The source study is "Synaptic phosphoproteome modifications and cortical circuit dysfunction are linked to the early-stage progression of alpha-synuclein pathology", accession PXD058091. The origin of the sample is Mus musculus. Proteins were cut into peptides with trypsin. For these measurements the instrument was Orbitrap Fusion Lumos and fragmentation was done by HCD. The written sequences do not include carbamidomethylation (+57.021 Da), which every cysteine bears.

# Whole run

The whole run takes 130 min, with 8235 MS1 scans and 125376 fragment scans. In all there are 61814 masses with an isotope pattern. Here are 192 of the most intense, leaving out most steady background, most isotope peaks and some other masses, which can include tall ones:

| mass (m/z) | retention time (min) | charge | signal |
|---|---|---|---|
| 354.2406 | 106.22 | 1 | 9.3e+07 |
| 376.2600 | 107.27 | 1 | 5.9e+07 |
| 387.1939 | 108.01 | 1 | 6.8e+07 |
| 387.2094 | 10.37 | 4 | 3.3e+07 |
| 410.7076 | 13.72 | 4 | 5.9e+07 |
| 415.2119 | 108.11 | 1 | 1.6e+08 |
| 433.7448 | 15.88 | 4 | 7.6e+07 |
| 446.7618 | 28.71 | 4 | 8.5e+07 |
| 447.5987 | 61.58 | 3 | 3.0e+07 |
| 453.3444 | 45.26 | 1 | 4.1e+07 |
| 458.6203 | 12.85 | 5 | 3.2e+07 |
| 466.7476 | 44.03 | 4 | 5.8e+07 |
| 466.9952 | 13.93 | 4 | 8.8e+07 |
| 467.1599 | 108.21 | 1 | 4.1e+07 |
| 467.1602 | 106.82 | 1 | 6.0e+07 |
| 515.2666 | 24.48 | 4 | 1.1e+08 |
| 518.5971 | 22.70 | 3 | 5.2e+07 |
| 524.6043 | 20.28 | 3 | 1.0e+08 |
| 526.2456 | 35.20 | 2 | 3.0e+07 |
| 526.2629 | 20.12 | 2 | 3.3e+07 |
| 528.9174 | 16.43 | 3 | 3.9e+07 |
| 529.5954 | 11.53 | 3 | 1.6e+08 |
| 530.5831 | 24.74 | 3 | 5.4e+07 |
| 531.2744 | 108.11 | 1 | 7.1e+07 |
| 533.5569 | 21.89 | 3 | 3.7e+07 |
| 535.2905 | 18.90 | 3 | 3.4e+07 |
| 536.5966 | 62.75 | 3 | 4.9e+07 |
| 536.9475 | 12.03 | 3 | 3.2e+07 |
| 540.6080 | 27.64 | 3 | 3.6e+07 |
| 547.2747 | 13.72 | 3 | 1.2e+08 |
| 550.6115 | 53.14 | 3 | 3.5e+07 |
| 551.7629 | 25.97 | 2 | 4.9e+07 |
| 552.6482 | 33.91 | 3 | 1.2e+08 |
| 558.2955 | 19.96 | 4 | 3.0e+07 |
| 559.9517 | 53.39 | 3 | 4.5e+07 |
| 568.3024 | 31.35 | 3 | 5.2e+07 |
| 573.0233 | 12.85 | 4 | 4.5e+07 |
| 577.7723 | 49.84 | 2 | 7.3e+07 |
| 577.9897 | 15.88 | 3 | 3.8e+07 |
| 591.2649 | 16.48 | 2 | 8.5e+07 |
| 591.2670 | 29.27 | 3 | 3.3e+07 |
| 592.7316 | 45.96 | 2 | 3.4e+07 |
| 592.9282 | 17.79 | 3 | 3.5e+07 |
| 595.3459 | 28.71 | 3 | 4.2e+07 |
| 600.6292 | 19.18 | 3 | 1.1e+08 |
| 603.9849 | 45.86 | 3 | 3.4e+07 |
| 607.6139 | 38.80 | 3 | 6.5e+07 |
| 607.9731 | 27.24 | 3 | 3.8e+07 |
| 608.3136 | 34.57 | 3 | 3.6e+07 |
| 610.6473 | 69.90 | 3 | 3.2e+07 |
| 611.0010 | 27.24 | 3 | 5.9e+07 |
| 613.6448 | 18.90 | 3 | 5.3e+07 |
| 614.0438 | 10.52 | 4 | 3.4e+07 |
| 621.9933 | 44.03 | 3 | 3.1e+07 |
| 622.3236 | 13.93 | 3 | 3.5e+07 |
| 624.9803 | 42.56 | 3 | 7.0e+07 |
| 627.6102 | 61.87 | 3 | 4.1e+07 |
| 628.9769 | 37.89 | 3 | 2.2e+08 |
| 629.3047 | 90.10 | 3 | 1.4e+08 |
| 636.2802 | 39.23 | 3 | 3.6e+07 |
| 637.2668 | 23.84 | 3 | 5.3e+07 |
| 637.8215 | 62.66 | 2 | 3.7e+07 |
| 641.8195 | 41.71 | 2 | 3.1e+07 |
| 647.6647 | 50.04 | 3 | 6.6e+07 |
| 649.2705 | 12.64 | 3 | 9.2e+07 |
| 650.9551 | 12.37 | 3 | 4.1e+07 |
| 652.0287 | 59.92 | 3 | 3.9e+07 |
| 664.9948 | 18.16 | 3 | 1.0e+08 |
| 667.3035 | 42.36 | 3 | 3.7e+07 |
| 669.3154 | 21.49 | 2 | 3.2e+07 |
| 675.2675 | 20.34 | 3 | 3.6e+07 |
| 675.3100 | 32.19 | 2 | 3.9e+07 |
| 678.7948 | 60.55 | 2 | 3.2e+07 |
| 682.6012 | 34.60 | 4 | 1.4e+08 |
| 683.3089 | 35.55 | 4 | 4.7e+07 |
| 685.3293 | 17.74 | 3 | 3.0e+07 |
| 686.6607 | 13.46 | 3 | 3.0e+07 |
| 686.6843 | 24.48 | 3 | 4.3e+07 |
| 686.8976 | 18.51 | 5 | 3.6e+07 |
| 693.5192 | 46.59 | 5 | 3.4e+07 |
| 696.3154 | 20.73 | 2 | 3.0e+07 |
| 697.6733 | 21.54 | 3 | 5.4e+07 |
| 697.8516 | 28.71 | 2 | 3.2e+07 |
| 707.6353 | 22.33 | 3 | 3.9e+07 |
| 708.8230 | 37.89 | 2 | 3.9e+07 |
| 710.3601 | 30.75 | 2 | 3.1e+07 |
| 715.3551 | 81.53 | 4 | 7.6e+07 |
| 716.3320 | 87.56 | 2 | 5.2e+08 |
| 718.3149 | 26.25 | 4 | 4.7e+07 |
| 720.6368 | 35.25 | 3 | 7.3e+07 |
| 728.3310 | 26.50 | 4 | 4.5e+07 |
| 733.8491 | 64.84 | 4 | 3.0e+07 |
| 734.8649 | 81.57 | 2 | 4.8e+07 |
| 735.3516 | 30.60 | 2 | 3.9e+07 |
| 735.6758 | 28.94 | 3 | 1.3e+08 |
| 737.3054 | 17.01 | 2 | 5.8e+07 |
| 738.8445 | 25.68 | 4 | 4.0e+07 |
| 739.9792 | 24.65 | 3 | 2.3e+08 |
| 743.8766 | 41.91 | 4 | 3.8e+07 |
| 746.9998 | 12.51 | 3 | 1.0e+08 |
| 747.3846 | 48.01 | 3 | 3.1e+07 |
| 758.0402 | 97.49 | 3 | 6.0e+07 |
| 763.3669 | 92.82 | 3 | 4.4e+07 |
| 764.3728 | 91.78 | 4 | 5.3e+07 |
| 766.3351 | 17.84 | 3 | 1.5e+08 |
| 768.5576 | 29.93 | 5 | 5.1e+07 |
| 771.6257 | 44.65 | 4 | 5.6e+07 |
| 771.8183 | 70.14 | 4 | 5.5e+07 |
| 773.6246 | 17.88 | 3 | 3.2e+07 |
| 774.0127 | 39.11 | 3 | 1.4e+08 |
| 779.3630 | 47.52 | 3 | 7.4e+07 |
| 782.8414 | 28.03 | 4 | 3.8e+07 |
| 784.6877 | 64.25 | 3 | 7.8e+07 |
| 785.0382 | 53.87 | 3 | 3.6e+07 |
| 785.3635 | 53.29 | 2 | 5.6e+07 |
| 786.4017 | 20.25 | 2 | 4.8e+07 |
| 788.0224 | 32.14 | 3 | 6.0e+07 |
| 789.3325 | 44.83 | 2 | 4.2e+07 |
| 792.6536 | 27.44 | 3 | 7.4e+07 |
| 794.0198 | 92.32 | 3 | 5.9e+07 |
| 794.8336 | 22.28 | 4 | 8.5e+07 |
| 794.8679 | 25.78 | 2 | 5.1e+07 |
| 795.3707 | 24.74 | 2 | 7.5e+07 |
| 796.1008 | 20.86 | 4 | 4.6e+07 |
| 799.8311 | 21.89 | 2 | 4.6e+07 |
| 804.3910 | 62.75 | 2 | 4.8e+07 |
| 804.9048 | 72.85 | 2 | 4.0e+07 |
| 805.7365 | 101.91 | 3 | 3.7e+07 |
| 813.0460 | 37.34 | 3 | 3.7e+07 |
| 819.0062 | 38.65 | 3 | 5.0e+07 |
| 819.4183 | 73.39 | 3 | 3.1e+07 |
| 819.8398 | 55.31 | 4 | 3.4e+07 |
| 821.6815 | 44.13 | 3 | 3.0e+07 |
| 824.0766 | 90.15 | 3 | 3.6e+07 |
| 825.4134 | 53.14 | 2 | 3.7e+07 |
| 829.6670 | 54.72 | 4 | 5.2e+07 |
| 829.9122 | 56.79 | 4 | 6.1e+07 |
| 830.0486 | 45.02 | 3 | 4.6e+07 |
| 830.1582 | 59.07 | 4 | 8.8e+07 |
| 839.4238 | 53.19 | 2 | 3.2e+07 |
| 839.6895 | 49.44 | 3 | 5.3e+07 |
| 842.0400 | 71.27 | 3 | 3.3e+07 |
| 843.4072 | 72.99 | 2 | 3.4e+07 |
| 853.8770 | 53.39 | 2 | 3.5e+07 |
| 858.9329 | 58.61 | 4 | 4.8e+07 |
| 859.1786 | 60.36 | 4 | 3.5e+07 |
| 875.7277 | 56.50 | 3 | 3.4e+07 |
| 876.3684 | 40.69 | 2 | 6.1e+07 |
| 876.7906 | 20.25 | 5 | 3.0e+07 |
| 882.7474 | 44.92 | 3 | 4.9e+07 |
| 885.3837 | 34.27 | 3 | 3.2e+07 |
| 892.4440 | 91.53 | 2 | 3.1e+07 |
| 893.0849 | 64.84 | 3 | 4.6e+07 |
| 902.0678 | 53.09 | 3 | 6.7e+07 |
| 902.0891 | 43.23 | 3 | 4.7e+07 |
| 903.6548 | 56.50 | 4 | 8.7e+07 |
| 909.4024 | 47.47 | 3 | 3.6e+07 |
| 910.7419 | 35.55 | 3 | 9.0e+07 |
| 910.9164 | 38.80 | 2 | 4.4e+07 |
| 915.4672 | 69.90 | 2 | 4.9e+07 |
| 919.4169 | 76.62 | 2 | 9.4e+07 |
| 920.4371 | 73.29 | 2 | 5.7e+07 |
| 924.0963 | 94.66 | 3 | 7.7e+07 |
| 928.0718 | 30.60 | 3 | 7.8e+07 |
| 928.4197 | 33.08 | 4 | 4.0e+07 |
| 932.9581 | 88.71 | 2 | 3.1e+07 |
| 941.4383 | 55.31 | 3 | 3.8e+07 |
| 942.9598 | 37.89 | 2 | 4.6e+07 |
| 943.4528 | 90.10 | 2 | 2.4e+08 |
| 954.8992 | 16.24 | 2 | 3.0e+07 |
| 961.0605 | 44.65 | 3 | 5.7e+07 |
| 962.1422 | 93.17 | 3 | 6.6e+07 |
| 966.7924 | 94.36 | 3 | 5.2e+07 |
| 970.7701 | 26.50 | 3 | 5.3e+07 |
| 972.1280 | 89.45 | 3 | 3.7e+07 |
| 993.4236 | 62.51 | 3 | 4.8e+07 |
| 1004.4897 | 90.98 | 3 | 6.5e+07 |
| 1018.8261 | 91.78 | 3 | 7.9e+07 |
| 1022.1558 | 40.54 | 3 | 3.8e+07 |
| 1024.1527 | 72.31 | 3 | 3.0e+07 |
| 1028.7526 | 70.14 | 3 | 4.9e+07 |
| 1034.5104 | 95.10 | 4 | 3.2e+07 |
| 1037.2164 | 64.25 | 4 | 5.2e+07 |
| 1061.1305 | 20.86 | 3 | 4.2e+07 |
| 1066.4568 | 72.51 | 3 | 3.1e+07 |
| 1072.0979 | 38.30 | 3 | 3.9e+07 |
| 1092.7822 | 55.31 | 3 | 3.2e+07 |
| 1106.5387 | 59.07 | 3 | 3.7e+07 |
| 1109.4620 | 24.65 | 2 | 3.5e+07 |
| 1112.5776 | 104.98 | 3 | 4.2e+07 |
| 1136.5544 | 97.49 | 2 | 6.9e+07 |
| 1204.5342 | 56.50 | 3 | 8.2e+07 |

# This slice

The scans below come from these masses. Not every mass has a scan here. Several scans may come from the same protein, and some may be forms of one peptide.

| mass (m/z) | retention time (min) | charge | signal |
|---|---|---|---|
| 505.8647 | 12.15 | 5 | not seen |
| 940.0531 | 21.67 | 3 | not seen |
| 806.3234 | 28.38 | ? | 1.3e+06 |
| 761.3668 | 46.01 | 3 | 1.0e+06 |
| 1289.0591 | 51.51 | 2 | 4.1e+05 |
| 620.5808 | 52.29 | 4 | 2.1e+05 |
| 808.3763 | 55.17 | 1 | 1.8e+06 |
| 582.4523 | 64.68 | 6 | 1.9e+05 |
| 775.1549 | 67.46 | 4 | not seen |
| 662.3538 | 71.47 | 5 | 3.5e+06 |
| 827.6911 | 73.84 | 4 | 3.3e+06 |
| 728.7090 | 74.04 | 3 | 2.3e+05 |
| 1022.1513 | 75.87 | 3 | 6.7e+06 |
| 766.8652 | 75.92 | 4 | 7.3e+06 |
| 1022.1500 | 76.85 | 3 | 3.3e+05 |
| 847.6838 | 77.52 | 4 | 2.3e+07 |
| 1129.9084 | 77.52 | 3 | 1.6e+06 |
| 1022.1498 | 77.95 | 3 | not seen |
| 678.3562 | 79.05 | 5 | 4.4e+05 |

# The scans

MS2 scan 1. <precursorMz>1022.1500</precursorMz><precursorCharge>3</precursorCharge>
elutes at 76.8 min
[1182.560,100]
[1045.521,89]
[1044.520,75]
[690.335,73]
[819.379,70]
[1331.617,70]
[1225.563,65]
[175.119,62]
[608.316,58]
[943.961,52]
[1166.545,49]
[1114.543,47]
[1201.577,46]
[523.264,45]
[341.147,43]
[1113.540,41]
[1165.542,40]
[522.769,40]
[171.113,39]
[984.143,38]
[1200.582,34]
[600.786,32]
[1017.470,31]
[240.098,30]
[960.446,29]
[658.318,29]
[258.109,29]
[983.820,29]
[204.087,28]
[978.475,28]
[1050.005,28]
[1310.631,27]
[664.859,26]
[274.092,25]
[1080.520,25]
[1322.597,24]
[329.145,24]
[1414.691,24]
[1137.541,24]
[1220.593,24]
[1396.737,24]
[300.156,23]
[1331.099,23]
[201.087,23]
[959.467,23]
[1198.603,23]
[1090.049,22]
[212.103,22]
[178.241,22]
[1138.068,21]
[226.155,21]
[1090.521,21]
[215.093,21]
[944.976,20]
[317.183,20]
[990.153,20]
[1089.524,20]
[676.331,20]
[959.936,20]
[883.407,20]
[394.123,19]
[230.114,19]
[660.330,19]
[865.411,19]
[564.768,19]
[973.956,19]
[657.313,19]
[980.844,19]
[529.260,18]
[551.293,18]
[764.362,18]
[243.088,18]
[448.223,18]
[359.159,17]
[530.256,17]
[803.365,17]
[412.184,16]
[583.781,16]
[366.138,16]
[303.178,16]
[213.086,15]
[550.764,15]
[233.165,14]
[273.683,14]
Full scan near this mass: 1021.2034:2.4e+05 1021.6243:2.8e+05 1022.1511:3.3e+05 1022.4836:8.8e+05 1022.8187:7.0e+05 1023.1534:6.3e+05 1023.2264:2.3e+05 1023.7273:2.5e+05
Peak annotations: y1 175.119 | y2 303.178 | y6 690.335 | y7 819.379 | y9 1044.520 | y9^2 522.769 | b2 171.113 | b3 300.156 | b5 529.260 | b6 676.331 | b11 1310.631 | y10-H3PO4 1113.540 | y11-H3PO4 1200.582 | y11-H3PO4^2 600.786 | y19-H3PO4^2 1089.524 | b6-H2O 658.318 | b19-H2O^2 1114.543 | AEQ internal 329.145 | EQT-H2O internal 341.147 | EQT internal 359.159 | DDY internal 394.123 | y9+i 1045.521 | y11-H3PO4+i 1201.577
Top hit: VAEQTFIKDDYLETLSS[+79.9663]PKECGLGQR (prob. 90%); else VAEQTFIKDDYLETLS[+79.9663]SPKECGLGQR (prob. 10%)
Too few site-determining ions to place the modification firmly.
From: SH3-containing GRB2-like protein 3-interacting protein 1 (Sgip1, Q8VD37)

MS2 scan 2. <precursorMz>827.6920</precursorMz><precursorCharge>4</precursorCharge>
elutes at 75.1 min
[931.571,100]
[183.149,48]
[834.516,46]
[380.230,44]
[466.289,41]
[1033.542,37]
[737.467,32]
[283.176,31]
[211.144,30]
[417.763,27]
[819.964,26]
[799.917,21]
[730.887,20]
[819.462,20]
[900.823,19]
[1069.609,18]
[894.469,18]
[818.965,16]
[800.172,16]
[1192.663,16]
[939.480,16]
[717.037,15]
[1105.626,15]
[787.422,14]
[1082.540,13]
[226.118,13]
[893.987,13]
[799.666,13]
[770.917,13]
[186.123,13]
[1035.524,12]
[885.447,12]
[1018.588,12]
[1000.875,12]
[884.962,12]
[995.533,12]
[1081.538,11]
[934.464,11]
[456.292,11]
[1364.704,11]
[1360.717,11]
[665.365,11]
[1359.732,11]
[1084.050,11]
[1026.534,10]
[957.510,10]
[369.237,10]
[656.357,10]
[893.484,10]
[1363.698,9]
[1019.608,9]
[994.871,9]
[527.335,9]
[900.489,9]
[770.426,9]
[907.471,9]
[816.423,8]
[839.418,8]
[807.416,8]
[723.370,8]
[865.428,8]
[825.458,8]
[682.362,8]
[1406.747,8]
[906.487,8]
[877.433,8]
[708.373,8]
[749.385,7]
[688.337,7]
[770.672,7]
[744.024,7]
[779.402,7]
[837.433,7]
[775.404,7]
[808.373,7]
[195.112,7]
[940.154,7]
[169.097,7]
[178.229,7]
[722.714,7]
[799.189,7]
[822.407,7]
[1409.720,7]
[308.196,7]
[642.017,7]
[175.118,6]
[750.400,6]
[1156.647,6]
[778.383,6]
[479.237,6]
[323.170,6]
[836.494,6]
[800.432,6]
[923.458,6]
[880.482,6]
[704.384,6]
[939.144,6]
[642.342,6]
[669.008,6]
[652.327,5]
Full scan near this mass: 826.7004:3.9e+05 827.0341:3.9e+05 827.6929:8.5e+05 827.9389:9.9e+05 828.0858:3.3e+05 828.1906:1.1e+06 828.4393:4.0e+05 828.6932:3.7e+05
Peak annotations: y1 175.118 | y4 456.292 | y5 527.335 | y7 737.467 | y7^2 369.237 | y8 834.516 | y8^2 417.763 | y9 931.571 | y9^2 466.289 | y11 1105.626 | y12 1192.663 | y13^2 665.365 | y15^2 770.426 | y16^2 818.965 | y27^3 939.144 | b2 211.144 | b3 308.196 | y13-H2O^2 656.357 | b10-H2O 900.489 | b16-H3PO4^2 787.422 | a2 183.149 | PGK internal 283.176 | PPGK internal 380.230 | y16^2+i 819.462 | y16^2+2i 819.964 | y27^3+i 939.480
Top hit: LPPGKPGVGDVSRPFS[+79.9663]PPIHSSSPPPIAPLAR (prob. 75%); else LPPGKPGVGDVS[+79.9663]RPFSPPIHSSSPPPIAPLAR (prob. 15%)
Too few site-determining ions to place the modification firmly.
From: SH3-containing GRB2-like protein 3-interacting protein 1 (Sgip1, Q8VD37)

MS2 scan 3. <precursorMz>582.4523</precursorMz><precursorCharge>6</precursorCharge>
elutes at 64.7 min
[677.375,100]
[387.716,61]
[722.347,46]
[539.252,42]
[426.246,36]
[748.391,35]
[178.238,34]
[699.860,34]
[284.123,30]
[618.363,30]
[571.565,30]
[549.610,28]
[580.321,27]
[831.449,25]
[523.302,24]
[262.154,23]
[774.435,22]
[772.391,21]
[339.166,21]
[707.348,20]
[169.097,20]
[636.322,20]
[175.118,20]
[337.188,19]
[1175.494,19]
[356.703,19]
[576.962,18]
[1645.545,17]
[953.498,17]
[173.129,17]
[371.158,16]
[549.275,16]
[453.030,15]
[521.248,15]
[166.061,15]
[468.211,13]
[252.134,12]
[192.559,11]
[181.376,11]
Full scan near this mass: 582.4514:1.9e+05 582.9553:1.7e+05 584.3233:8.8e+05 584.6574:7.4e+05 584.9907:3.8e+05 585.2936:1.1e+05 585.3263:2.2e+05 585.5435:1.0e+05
Peak annotations: y1 175.118 | y4 426.246 | y5 523.302 | y5^2 262.154 | y6 580.321 | y7 677.375 | y8 774.435 | y8^2 387.716 | y9 831.449 | y16^2 699.860 | y17^2 748.391 | b11 1175.494 | b3-H2O 339.166 | PA internal 169.097 | PPG internal 252.134 | PAD internal 284.123 | PPAA internal 337.188 | PADS internal 371.158 | PADSP internal 468.211
Top hit: EQVVT[+79.9663]PPAASDIPADSPAPAPPGPTGSAGPPGPPGPR (prob. 65%); else EQVVTPPAAS[+79.9663]DIPADSPAPAPPGPTGSAGPPGPPGPR (prob. 15%); else EQVVTPPAASDIPADS[+79.9663]PAPAPPGPTGSAGPPGPPGPR (prob. 10%)
Too few site-determining ions to place the modification firmly.
From: SH3-containing GRB2-like protein 3-interacting protein 1 (Sgip1, Q8VD37)

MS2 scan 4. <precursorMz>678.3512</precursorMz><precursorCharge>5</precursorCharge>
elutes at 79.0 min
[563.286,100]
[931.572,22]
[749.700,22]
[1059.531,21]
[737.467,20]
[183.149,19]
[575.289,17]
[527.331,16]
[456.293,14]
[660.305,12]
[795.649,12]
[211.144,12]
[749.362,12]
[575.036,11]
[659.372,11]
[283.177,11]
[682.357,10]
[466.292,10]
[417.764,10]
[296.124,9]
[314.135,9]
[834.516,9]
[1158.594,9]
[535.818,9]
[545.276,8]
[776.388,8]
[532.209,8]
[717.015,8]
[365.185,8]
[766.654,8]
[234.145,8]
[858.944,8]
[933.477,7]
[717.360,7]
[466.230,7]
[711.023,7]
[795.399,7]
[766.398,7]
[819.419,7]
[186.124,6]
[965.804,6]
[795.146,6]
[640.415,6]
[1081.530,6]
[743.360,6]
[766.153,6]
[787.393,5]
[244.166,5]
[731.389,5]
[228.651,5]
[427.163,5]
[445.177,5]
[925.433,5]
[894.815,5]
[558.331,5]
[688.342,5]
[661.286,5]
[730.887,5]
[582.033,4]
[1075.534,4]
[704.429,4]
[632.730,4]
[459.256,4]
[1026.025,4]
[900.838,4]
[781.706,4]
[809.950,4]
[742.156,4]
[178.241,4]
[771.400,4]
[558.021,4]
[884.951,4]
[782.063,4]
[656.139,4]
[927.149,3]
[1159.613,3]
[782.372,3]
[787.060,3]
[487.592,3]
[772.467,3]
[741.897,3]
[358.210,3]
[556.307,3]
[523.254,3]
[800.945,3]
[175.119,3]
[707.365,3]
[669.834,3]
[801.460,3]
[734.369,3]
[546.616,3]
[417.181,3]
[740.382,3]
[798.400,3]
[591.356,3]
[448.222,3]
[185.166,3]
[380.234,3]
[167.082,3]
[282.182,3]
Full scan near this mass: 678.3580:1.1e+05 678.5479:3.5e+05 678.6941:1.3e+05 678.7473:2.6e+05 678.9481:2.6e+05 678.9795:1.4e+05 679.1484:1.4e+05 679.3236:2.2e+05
Peak annotations: y1 175.119 | y4 456.293 | y4^2 228.651 | y5 527.331 | y6 640.415 | y7 737.467 | y8 834.516 | y8^2 417.764 | y9 931.572 | y9^2 466.292 | y16^2 858.944 | y27^3 965.804 | b2 211.144 | b17^2 884.951 | b18^2 933.477 | y16-H3PO4^2 809.950 | a2 183.149 | PIA internal 282.182 | PGK internal 283.177
Top hit: LPPGKPGVGDVSRPFS[+79.9663]PPIHSSS[+79.9663]PPPIAPLAR (prob. 45%); else LPPGKPGVGDVSRPFS[+79.9663]PPIHS[+79.9663]SSPPPIAPLAR (prob. 20%); else LPPGKPGVGDVSRPFS[+79.9663]PPIHSS[+79.9663]SPPPIAPLAR (prob. 10%); else LPPGKPGVGDVS[+79.9663]RPFSPPIHSSS[+79.9663]PPPIAPLAR (prob. 5%)
Too few site-determining ions to place the modification firmly.
From: SH3-containing GRB2-like protein 3-interacting protein 1 (Sgip1, Q8VD37)

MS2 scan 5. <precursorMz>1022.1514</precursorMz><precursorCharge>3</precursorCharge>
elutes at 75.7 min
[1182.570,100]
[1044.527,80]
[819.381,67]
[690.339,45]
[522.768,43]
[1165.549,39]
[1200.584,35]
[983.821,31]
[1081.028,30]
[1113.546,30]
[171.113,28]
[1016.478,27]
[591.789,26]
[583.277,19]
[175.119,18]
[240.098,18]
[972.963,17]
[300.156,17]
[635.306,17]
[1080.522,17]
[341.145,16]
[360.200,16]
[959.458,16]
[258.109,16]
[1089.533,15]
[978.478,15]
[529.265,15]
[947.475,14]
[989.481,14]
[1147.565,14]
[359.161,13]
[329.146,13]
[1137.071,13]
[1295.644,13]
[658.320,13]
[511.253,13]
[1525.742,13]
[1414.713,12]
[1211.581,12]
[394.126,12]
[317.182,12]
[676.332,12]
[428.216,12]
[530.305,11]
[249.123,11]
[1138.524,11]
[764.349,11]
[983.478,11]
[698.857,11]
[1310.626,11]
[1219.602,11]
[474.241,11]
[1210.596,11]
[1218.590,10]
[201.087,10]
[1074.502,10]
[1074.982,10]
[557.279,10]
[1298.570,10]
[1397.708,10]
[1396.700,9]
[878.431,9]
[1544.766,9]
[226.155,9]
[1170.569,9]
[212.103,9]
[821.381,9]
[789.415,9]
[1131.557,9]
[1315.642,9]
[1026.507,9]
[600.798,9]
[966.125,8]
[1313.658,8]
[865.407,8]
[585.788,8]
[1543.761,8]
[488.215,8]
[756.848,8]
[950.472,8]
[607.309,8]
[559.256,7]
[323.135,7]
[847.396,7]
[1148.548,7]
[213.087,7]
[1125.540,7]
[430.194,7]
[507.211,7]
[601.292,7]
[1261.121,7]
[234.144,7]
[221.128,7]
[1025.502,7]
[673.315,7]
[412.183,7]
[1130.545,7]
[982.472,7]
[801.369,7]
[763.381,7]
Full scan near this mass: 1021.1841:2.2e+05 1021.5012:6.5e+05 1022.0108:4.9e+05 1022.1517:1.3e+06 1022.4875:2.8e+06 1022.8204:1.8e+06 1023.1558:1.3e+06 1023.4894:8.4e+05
Same precursor as scan 1. The peaks in common include scan 1's b5, b6, b11, y1, y6, y7, y9 and y9^2.
Peak annotations: y1 175.119 | y3 360.200 | y5 530.305 | y6 690.339 | y7 819.381 | y8 947.475 | y8^2 474.241 | y9 1044.527 | y9^2 522.768 | y11 1298.570 | y13^2 756.848 | y19^2 1138.524 | b2 171.113 | b3 300.156 | b4 428.216 | b5 529.265 | b6 676.332 | b7 789.415 | b10 1147.565 | b11 1310.626 | y6-NH3 673.315 | y7-H2O 801.369 | y9-H2O 1026.507 | y10-H3PO4 1113.546 | y10-H3PO4^2 557.279 | y11-H3PO4 1200.584 | y11-H3PO4^2 600.798 | y12-H3PO4 1313.658 | y13-H3PO4 1414.713 | y14-H3PO4 1543.761 | y19-H3PO4^2 1089.533 | y21-H3PO4^2 1219.602 | b5-H2O 511.253 | b6-H2O 658.320 | b10-NH3 1130.545 | p-NH3^3 1016.478 | AE internal 201.087 | TF-CO internal 221.128 | PK internal 226.155 | EQ-H2O internal 240.098 | TF internal 249.123 | EQ internal 258.109 | AEQ internal 329.146 | DDY internal 394.126 | AEQT internal 430.194 | DDYL internal 507.211 | b10-NH3+i 1131.557 | y14-H3PO4+i 1544.766
Top hit: VAEQTFIKDDYLETLSS[+79.9663]PKECGLGQR (prob. 95%)
From: SH3-containing GRB2-like protein 3-interacting protein 1 (Sgip1, Q8VD37)

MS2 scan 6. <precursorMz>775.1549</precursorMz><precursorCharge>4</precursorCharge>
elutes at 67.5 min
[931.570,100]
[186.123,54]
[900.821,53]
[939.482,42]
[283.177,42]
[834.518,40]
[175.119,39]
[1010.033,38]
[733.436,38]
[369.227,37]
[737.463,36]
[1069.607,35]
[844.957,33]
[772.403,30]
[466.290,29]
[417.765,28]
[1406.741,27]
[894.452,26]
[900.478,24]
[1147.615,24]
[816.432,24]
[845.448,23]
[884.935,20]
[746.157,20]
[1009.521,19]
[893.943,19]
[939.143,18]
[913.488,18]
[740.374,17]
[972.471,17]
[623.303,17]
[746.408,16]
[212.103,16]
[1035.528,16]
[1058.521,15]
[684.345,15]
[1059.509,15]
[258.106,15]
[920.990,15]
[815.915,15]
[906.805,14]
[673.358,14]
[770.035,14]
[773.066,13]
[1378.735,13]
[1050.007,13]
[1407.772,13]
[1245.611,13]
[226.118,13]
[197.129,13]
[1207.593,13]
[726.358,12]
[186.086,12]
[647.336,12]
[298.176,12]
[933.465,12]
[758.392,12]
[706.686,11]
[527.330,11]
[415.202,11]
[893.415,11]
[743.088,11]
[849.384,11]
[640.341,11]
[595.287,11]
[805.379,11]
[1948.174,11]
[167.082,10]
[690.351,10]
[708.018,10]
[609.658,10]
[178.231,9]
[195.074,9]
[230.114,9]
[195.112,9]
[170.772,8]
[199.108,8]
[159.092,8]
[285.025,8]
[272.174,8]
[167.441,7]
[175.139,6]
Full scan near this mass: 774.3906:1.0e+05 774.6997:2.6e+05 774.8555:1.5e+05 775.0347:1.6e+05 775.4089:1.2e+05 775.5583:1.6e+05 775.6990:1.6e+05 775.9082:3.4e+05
Peak annotations: y1 175.119 | y5 527.330 | y7 737.463 | y8 834.518 | y8^2 417.765 | y9 931.570 | y9^2 466.290 | y26^3 906.805 | y27^3 939.143 | b3 283.177 | b12 1147.615 | b17^2 844.957 | b18^2 913.488 | y17-NH3^2 893.943 | b8-H2O 690.351 | y17-NH3^2+i 894.452 | y27^3+i 939.482
Top hit: PGKPGVGDVSRPFSPPIHSSS[+79.9663]PPPIAPLAR (prob. 55%); else PGKPGVGDVSRPFSPPIHS[+79.9663]SSPPPIAPLAR (prob. 20%); else PGKPGVGDVSRPFSPPIHSS[+79.9663]SPPPIAPLAR (prob. 15%)
Too few site-determining ions to place the modification firmly.
From: SH3-containing GRB2-like protein 3-interacting protein 1 (Sgip1, Q8VD37)

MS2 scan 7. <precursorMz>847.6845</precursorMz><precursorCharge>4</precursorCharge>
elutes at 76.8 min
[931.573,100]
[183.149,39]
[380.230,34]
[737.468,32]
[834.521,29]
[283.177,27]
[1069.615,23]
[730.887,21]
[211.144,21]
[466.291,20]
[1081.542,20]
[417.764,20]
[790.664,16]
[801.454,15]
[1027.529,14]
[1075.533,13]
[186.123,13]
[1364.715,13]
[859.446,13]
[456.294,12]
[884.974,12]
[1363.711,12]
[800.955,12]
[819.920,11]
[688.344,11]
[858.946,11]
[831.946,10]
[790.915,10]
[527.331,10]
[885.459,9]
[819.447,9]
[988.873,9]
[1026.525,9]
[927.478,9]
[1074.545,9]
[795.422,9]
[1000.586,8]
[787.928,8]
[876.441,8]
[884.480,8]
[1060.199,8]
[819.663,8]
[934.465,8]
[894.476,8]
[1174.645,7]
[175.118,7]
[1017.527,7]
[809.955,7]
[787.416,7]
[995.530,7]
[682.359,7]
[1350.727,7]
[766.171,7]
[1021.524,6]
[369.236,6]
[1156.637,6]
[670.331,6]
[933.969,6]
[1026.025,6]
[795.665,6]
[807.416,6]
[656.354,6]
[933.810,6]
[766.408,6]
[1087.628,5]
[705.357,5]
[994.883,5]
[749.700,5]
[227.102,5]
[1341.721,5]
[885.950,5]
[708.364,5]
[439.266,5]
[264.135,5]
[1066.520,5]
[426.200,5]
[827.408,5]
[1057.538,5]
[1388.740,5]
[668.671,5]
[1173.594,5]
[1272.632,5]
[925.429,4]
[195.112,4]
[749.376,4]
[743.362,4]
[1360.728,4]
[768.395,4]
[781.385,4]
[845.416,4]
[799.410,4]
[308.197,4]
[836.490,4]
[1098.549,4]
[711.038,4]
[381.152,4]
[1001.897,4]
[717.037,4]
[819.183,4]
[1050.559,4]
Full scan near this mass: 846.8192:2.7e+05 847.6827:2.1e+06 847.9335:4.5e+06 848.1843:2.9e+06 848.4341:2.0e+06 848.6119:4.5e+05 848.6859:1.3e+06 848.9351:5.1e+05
Peak annotations: y1 175.118 | y4 456.294 | y5 527.331 | y7 737.468 | y7^2 369.236 | y8 834.521 | y8^2 417.764 | y9 931.573 | y9^2 466.291 | y12 1272.632 | y13^2 705.357 | y16^2 858.946 | b2 211.144 | b3 308.197 | y4-NH3 439.266 | y10-H3PO4 1000.586 | y10-NH3 1081.542 | y11-H3PO4 1087.628 | y16-H3PO4^2 809.955 | b16-H2O^2 827.408 | b18-H3PO4^2 884.480 | a2 183.149 | GK internal 186.123 | PP internal 195.112 | PGK internal 283.177 | PPGK internal 380.230 | PGVGD internal 426.200 | y16^2+i 859.446 | b18-H3PO4^2+i 884.974
Top hit: LPPGKPGVGDVSRPFS[+79.9663]PPIHSSS[+79.9663]PPPIAPLAR (prob. 65%); else LPPGKPGVGDVS[+79.9663]RPFSPPIHSSS[+79.9663]PPPIAPLAR (prob. 10%); else LPPGKPGVGDVSRPFS[+79.9663]PPIHSS[+79.9663]SPPPIAPLAR (prob. 5%)
Too few site-determining ions to place the modification firmly.
From: SH3-containing GRB2-like protein 3-interacting protein 1 (Sgip1, Q8VD37)

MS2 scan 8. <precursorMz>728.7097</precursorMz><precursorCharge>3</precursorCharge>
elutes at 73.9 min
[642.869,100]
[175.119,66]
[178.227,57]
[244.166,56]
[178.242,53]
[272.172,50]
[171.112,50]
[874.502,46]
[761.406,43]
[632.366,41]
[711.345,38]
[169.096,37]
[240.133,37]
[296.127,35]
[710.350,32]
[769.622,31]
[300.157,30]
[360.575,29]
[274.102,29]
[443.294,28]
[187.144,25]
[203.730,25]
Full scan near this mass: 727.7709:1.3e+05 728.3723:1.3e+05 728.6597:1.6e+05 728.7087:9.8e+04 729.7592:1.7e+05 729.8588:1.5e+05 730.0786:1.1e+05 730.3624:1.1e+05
Peak annotations: y2 244.166 | y6 632.366 | y7 761.406 | y8 874.502 | b2 171.112 | b3 300.157
Top hit: VAEQTFIKDDYLETLSSPK (prob. 90%)
From: SH3-containing GRB2-like protein 3-interacting protein 1 (Sgip1, Q8VD37)

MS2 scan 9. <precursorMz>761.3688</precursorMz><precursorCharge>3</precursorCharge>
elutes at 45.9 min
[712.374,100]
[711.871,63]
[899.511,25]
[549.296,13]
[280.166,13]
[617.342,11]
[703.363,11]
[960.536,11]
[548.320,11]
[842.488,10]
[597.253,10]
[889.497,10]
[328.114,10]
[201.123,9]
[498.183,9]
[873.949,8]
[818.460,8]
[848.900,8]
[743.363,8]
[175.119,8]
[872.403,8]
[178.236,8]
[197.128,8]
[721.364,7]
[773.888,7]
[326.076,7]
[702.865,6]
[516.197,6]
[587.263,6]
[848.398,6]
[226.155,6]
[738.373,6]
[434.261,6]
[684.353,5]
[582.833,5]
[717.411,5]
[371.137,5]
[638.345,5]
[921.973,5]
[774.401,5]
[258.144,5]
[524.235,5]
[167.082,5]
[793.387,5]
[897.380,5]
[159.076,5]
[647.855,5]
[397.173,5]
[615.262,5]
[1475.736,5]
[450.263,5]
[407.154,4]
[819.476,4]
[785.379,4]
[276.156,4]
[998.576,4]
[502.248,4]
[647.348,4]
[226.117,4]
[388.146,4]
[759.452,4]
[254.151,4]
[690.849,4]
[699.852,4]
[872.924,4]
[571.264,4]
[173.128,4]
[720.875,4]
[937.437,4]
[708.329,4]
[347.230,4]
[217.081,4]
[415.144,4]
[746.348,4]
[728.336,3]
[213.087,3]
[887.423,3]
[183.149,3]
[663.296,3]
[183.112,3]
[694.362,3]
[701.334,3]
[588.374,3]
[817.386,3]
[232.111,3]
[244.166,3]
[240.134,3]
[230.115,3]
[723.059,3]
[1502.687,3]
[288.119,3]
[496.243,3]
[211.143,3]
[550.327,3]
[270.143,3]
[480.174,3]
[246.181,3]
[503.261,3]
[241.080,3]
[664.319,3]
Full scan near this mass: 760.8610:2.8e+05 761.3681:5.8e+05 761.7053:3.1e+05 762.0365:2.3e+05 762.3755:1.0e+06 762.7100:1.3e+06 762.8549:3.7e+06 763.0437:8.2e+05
Peak annotations: y2 276.156 | y5 588.374 | y6 717.411 | y7 818.460 | y8 889.497 | y9 960.536 | y14 1475.736 | y14^2 738.373 | y15^2 773.888 | y17^2 873.949 | b2 159.076 | b3 326.076 | y2-H2O 258.144 | y18-NH3^2 921.973 | b7-H3PO4 638.345
Top hit: TGS[+79.9663]PLTVATGNDQAATEAKIEK (prob. 85%)
From: SH3-containing GRB2-like protein 3-interacting protein 1 (Sgip1, Q8VD37)

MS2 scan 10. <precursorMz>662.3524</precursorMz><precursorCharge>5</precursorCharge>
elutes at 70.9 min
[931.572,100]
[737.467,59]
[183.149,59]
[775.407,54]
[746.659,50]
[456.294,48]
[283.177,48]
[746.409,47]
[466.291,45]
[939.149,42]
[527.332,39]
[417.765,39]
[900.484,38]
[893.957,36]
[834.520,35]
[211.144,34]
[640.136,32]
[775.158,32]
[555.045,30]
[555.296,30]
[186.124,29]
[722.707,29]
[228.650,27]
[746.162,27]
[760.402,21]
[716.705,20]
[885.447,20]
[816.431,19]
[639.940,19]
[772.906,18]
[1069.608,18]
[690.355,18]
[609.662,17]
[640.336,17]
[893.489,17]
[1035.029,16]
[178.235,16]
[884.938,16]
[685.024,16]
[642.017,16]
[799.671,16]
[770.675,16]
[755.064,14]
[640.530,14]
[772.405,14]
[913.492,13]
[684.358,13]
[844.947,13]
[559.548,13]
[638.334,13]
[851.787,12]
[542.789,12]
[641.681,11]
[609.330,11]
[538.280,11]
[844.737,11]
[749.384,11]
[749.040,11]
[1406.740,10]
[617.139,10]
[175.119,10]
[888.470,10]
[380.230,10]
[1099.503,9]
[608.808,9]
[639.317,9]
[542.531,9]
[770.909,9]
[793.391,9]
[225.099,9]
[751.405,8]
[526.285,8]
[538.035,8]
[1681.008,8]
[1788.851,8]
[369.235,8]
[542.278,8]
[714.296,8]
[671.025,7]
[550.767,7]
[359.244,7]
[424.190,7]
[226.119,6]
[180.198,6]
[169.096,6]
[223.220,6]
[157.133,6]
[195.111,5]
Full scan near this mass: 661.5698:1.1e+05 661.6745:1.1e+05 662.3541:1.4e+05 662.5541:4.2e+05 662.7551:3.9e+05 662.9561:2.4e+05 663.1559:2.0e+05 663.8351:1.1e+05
Peak annotations: y1 175.119 | y3 359.244 | y4 456.294 | y4^2 228.650 | y5 527.332 | y7 737.467 | y7^2 369.235 | y8 834.520 | y8^2 417.765 | y9 931.572 | y9^2 466.291 | y27^3 939.149 | b2 211.144 | b17^2 844.947 | b18^2 893.489 | y17-NH3^2 893.957 | b10-H2O 900.484 | a2 183.149 | PGK internal 283.177 | PPGK internal 380.230
Top hit: LPPGKPGVGDVSRPFSPPIHSSS[+79.9663]PPPIAPLAR (prob. 30%); else LPPGKPGVGDVSRPFSPPIHS[+79.9663]SSPPPIAPLAR (prob. 30%); else LPPGKPGVGDVSRPFS[+79.9663]PPIHSSSPPPIAPLAR (prob. 15%); else LPPGKPGVGDVSRPFSPPIHSS[+79.9663]SPPPIAPLAR (prob. 10%)
Too few site-determining ions to place the modification firmly.
From: SH3-containing GRB2-like protein 3-interacting protein 1 (Sgip1, Q8VD37)

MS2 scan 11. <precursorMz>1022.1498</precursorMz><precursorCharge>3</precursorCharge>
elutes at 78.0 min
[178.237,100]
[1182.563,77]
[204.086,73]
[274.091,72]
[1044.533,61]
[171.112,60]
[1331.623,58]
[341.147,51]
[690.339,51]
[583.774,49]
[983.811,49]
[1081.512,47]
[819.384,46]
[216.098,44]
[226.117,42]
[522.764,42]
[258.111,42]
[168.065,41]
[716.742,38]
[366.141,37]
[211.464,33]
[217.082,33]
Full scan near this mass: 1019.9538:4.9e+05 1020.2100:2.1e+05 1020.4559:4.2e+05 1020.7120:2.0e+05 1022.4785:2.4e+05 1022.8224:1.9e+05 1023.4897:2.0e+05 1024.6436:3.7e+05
Peak annotations: y6 690.339 | y7 819.384 | y9 1044.533 | y9^2 522.764 | b2 171.112
Top hit: VAEQTFIKDDYLETLSS[+79.9663]PKECGLGQR (prob. 35%); else VAEQTFIKDDYLETLS[+79.9663]SPKECGLGQR (prob. 10%); else VAEQTFIKDDYLET[+79.9663]LSSPKECGLGQR (prob. 5%)
Too few site-determining ions to place the modification firmly.
From: SH3-containing GRB2-like protein 3-interacting protein 1 (Sgip1, Q8VD37), if the peptide is right

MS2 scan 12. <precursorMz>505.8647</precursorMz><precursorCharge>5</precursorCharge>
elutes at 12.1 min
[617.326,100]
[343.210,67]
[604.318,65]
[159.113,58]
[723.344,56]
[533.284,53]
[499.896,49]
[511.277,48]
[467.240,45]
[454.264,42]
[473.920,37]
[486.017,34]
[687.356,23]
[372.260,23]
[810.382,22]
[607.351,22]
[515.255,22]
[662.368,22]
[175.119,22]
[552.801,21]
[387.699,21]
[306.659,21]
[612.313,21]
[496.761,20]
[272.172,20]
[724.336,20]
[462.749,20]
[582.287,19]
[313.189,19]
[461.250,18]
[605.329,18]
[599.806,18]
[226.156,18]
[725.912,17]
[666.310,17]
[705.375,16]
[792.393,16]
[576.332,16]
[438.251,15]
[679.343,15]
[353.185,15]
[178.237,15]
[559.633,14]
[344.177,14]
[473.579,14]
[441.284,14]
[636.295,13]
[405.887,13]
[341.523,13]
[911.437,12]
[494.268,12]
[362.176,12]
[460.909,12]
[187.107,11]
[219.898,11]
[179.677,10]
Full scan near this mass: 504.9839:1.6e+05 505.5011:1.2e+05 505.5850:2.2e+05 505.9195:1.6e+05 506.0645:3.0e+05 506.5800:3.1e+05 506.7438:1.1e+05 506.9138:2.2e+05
Peak annotations: no assignments
Top hit: unidentified

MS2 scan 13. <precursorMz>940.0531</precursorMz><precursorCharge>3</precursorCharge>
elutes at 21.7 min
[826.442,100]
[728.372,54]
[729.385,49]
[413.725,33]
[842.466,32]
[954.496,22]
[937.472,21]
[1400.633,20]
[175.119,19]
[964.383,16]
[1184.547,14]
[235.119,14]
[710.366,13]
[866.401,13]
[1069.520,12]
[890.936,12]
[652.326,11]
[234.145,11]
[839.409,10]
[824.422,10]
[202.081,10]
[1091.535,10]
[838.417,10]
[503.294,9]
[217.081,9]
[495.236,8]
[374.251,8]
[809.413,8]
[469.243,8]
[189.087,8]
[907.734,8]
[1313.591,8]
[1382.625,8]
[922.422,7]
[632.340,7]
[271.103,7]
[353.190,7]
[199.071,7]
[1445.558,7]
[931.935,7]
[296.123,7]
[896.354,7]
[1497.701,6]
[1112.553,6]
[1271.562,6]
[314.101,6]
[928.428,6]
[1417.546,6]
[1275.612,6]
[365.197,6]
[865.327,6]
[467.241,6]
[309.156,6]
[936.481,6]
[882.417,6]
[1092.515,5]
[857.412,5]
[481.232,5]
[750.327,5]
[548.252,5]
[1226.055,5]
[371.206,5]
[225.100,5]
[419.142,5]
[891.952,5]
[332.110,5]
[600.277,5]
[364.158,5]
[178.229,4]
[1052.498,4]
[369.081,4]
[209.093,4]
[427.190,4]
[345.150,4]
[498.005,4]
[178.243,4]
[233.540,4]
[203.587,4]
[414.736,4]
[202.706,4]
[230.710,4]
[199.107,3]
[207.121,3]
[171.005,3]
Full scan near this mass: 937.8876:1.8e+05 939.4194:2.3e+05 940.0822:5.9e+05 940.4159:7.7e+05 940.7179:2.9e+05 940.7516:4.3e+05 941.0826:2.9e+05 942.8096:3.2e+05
Peak annotations: y2 234.145 | y3 371.206 | y6 728.372 | y7 857.412 | y9 1091.535 | y11 1275.612 | y16^2 931.935 | b2 217.081 | b3 332.110 | b4 419.142 | y3-H2O 353.190 | y6-H2O 710.366 | y7-H2O 839.409 | b2-H2O 199.071 | b3-H2O 314.101 | b14-H3PO4 1445.558 | a2 189.087 | PPYH internal 495.236
Top hit: DTDSTGS[+79.9663]PDRDGMQPSPHEPPYHSK (prob. 65%); else DTDST[+79.9663]GSPDRDGMQPSPHEPPYHSK (prob. 20%)
Too few site-determining ions to place the modification firmly.
From: SH3-containing GRB2-like protein 3-interacting protein 1 (Sgip1, Q8VD37)

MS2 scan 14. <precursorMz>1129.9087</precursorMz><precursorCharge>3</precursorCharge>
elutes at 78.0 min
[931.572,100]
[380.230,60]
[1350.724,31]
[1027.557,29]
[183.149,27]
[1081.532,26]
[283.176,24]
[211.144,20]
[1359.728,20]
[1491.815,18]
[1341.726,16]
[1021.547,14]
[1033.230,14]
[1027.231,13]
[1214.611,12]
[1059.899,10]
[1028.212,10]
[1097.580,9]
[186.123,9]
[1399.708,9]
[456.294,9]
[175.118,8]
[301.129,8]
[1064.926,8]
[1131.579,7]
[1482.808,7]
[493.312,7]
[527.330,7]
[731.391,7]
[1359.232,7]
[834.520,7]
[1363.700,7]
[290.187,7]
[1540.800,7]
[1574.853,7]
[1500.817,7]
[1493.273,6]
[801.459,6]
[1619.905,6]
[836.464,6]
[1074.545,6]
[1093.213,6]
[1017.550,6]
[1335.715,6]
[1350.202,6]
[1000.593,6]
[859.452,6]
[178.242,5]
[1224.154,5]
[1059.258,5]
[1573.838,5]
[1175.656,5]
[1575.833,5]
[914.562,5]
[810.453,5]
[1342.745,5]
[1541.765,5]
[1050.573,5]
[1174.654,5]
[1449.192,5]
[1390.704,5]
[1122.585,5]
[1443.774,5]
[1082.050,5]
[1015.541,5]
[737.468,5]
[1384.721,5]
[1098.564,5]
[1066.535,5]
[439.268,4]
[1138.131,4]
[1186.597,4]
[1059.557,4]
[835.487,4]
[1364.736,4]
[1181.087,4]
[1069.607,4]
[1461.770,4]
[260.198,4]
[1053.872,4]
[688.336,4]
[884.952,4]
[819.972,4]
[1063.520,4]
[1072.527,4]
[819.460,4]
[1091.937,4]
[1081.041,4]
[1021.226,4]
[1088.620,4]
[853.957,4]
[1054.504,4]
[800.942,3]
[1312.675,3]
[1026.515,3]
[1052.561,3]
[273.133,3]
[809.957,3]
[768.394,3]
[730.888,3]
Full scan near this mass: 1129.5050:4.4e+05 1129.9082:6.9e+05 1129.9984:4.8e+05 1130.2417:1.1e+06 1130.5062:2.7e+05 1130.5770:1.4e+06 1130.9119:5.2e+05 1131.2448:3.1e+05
Peak annotations: y1 175.118 | y4 456.294 | y5 527.330 | y7 737.468 | y8 834.520 | y9 931.572 | y10 1098.564 | b2 211.144 | b5 493.312 | b17^2 884.952 | y4-NH3 439.268 | y10-H3PO4 1000.593 | y10-NH3 1081.532 | y12-H3PO4 1174.654 | y16-H3PO4^2 809.957 | b3-H2O 290.187 | b16-H3PO4 1573.838 | a2 183.149 | PGK internal 283.176 | PPGK internal 380.230 | y16-H3PO4^2+i 810.453 | y12-H3PO4+i 1175.656 | b16-H3PO4+i 1574.853
Top hit: LPPGKPGVGDVSRPFS[+79.9663]PPIHSSS[+79.9663]PPPIAPLAR (prob. 60%); else LPPGKPGVGDVS[+79.9663]RPFSPPIHSSS[+79.9663]PPPIAPLAR (prob. 20%)
Too few site-determining ions to place the modification firmly.
From: SH3-containing GRB2-like protein 3-interacting protein 1 (Sgip1, Q8VD37)

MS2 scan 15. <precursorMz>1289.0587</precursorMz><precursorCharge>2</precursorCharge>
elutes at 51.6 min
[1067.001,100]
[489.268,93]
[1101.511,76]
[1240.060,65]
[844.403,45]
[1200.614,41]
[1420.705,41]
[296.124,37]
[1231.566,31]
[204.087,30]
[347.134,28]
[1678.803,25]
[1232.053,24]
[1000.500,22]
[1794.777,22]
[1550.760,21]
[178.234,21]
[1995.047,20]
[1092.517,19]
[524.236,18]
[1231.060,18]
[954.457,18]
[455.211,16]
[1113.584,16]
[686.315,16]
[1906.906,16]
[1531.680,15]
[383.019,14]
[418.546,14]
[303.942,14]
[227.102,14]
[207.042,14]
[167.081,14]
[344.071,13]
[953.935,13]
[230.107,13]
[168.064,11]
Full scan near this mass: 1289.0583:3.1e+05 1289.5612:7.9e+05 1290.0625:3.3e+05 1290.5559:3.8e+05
Peak annotations: y5 489.268 | y8 844.403 | y9 1000.500 | y10 1113.584 | y11 1200.614 | y13 1420.705 | y15 1678.803 | y17 1906.906 | y19^2 1067.001 | y20-H3PO4^2 1101.511 | b3-H3PO4 347.134 | b6-H3PO4 686.315 | p-H3PO4^2 1240.060 | PE internal 227.102 | PELD internal 455.211
Top hit: YNS[+79.9663]PELDEEGYSIRPEEPGSTK (prob. 99%)
From: SH3-containing GRB2-like protein 3-interacting protein 1 (Sgip1, Q8VD37)

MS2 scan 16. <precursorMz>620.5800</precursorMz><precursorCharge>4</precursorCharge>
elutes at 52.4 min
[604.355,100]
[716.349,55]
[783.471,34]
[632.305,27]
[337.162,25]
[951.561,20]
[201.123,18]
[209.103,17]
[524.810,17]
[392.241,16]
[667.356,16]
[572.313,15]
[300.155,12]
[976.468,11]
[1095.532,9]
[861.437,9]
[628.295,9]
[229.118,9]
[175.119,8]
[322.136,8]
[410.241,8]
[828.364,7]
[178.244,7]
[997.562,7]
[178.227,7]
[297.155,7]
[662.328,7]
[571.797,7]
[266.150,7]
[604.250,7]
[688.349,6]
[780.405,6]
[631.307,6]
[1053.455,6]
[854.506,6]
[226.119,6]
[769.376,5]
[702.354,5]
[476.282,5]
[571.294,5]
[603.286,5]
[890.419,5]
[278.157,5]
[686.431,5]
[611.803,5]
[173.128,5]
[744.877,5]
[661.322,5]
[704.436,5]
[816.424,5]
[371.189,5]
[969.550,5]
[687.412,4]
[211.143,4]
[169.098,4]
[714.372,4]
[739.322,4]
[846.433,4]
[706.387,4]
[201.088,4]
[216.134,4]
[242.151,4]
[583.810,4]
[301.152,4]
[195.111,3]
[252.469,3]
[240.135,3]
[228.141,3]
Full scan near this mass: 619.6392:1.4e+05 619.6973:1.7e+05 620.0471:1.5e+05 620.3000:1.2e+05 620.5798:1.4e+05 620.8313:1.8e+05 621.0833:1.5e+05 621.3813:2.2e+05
Peak annotations: y7 783.471 | y7^2 392.241 | y8 854.506 | y9 951.561 | y9^2 476.282 | y10^2 524.810 | b2 209.103 | b3 337.162 | b9 1053.455 | b11^2 632.305 | b13^2 716.349 | b13-H3PO4^2 667.356 | APA internal 240.135 | PAP internal 266.150 | PAQ internal 297.155 | PAQL internal 410.241
Top hit: AHQPQS[+79.9663]PARPIPAPPAPAQLVQK (prob. 90%)
From: Necdin (Ndn, P25233)

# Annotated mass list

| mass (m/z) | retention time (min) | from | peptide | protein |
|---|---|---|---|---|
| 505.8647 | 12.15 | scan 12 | unknown | - |
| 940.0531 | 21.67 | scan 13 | DTDSTGS[+79.9663]PDRDGMQPSPHEPPYHSK (site uncertain) | Sgip1 |
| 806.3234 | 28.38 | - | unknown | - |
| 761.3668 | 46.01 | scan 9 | TGS[+79.9663]PLTVATGNDQAATEAKIEK | Sgip1 |
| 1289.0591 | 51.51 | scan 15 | YNS[+79.9663]PELDEEGYSIRPEEPGSTK | Sgip1 |
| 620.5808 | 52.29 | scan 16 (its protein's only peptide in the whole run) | AHQPQS[+79.9663]PARPIPAPPAPAQLVQK | Ndn (rests on one peptide) |
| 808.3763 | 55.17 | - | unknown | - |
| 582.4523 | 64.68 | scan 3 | EQVVT[+79.9663]PPAASDIPADSPAPAPPGPTGSAGPPGPPGPR (site uncertain) | Sgip1 |
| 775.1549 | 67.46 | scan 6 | PGKPGVGDVSRPFSPPIHSSS[+79.9663]PPPIAPLAR (site uncertain) | Sgip1 |
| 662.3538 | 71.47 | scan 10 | LPPGKPGVGDVSRPFSPPIHSSS[+79.9663]PPPIAPLAR (site uncertain) | Sgip1 |
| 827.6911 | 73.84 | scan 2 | LPPGKPGVGDVSRPFS[+79.9663]PPIHSSSPPPIAPLAR (site uncertain) | Sgip1 |
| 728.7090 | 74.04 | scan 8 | VAEQTFIKDDYLETLSSPK | Sgip1 |
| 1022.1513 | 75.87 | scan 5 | VAEQTFIKDDYLETLSS[+79.9663]PKECGLGQR | Sgip1 |
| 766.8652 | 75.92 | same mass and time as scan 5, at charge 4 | VAEQTFIKDDYLETLSS[+79.9663]PKECGLGQR | Sgip1 |
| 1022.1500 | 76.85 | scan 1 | VAEQTFIKDDYLETLSS[+79.9663]PKECGLGQR (site uncertain) | Sgip1 |
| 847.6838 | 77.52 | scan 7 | LPPGKPGVGDVSRPFS[+79.9663]PPIHSSS[+79.9663]PPPIAPLAR (site uncertain) | Sgip1 |
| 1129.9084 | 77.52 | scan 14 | LPPGKPGVGDVSRPFS[+79.9663]PPIHSSS[+79.9663]PPPIAPLAR (site uncertain) | Sgip1 |
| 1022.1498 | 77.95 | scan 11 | VAEQTFIKDDYLETLSS[+79.9663]PKECGLGQR (only a guess) | Sgip1, if the peptide is right |
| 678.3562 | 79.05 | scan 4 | LPPGKPGVGDVSRPFS[+79.9663]PPIHSSS[+79.9663]PPPIAPLAR (site uncertain) | Sgip1 |

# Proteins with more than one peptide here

- Scans 1, 2, 3, 4, 5, 6, 7, 8, 9, 10, 13, 14 and 15: 8 peptides of SH3-containing GRB2-like protein 3-interacting protein 1 (Sgip1, Q8VD37). These scans cover residues 21-45, 76-97, 263-284, 331-367, 382-407 and 469-500 of its 806 residues. Scan 11 may belong here too.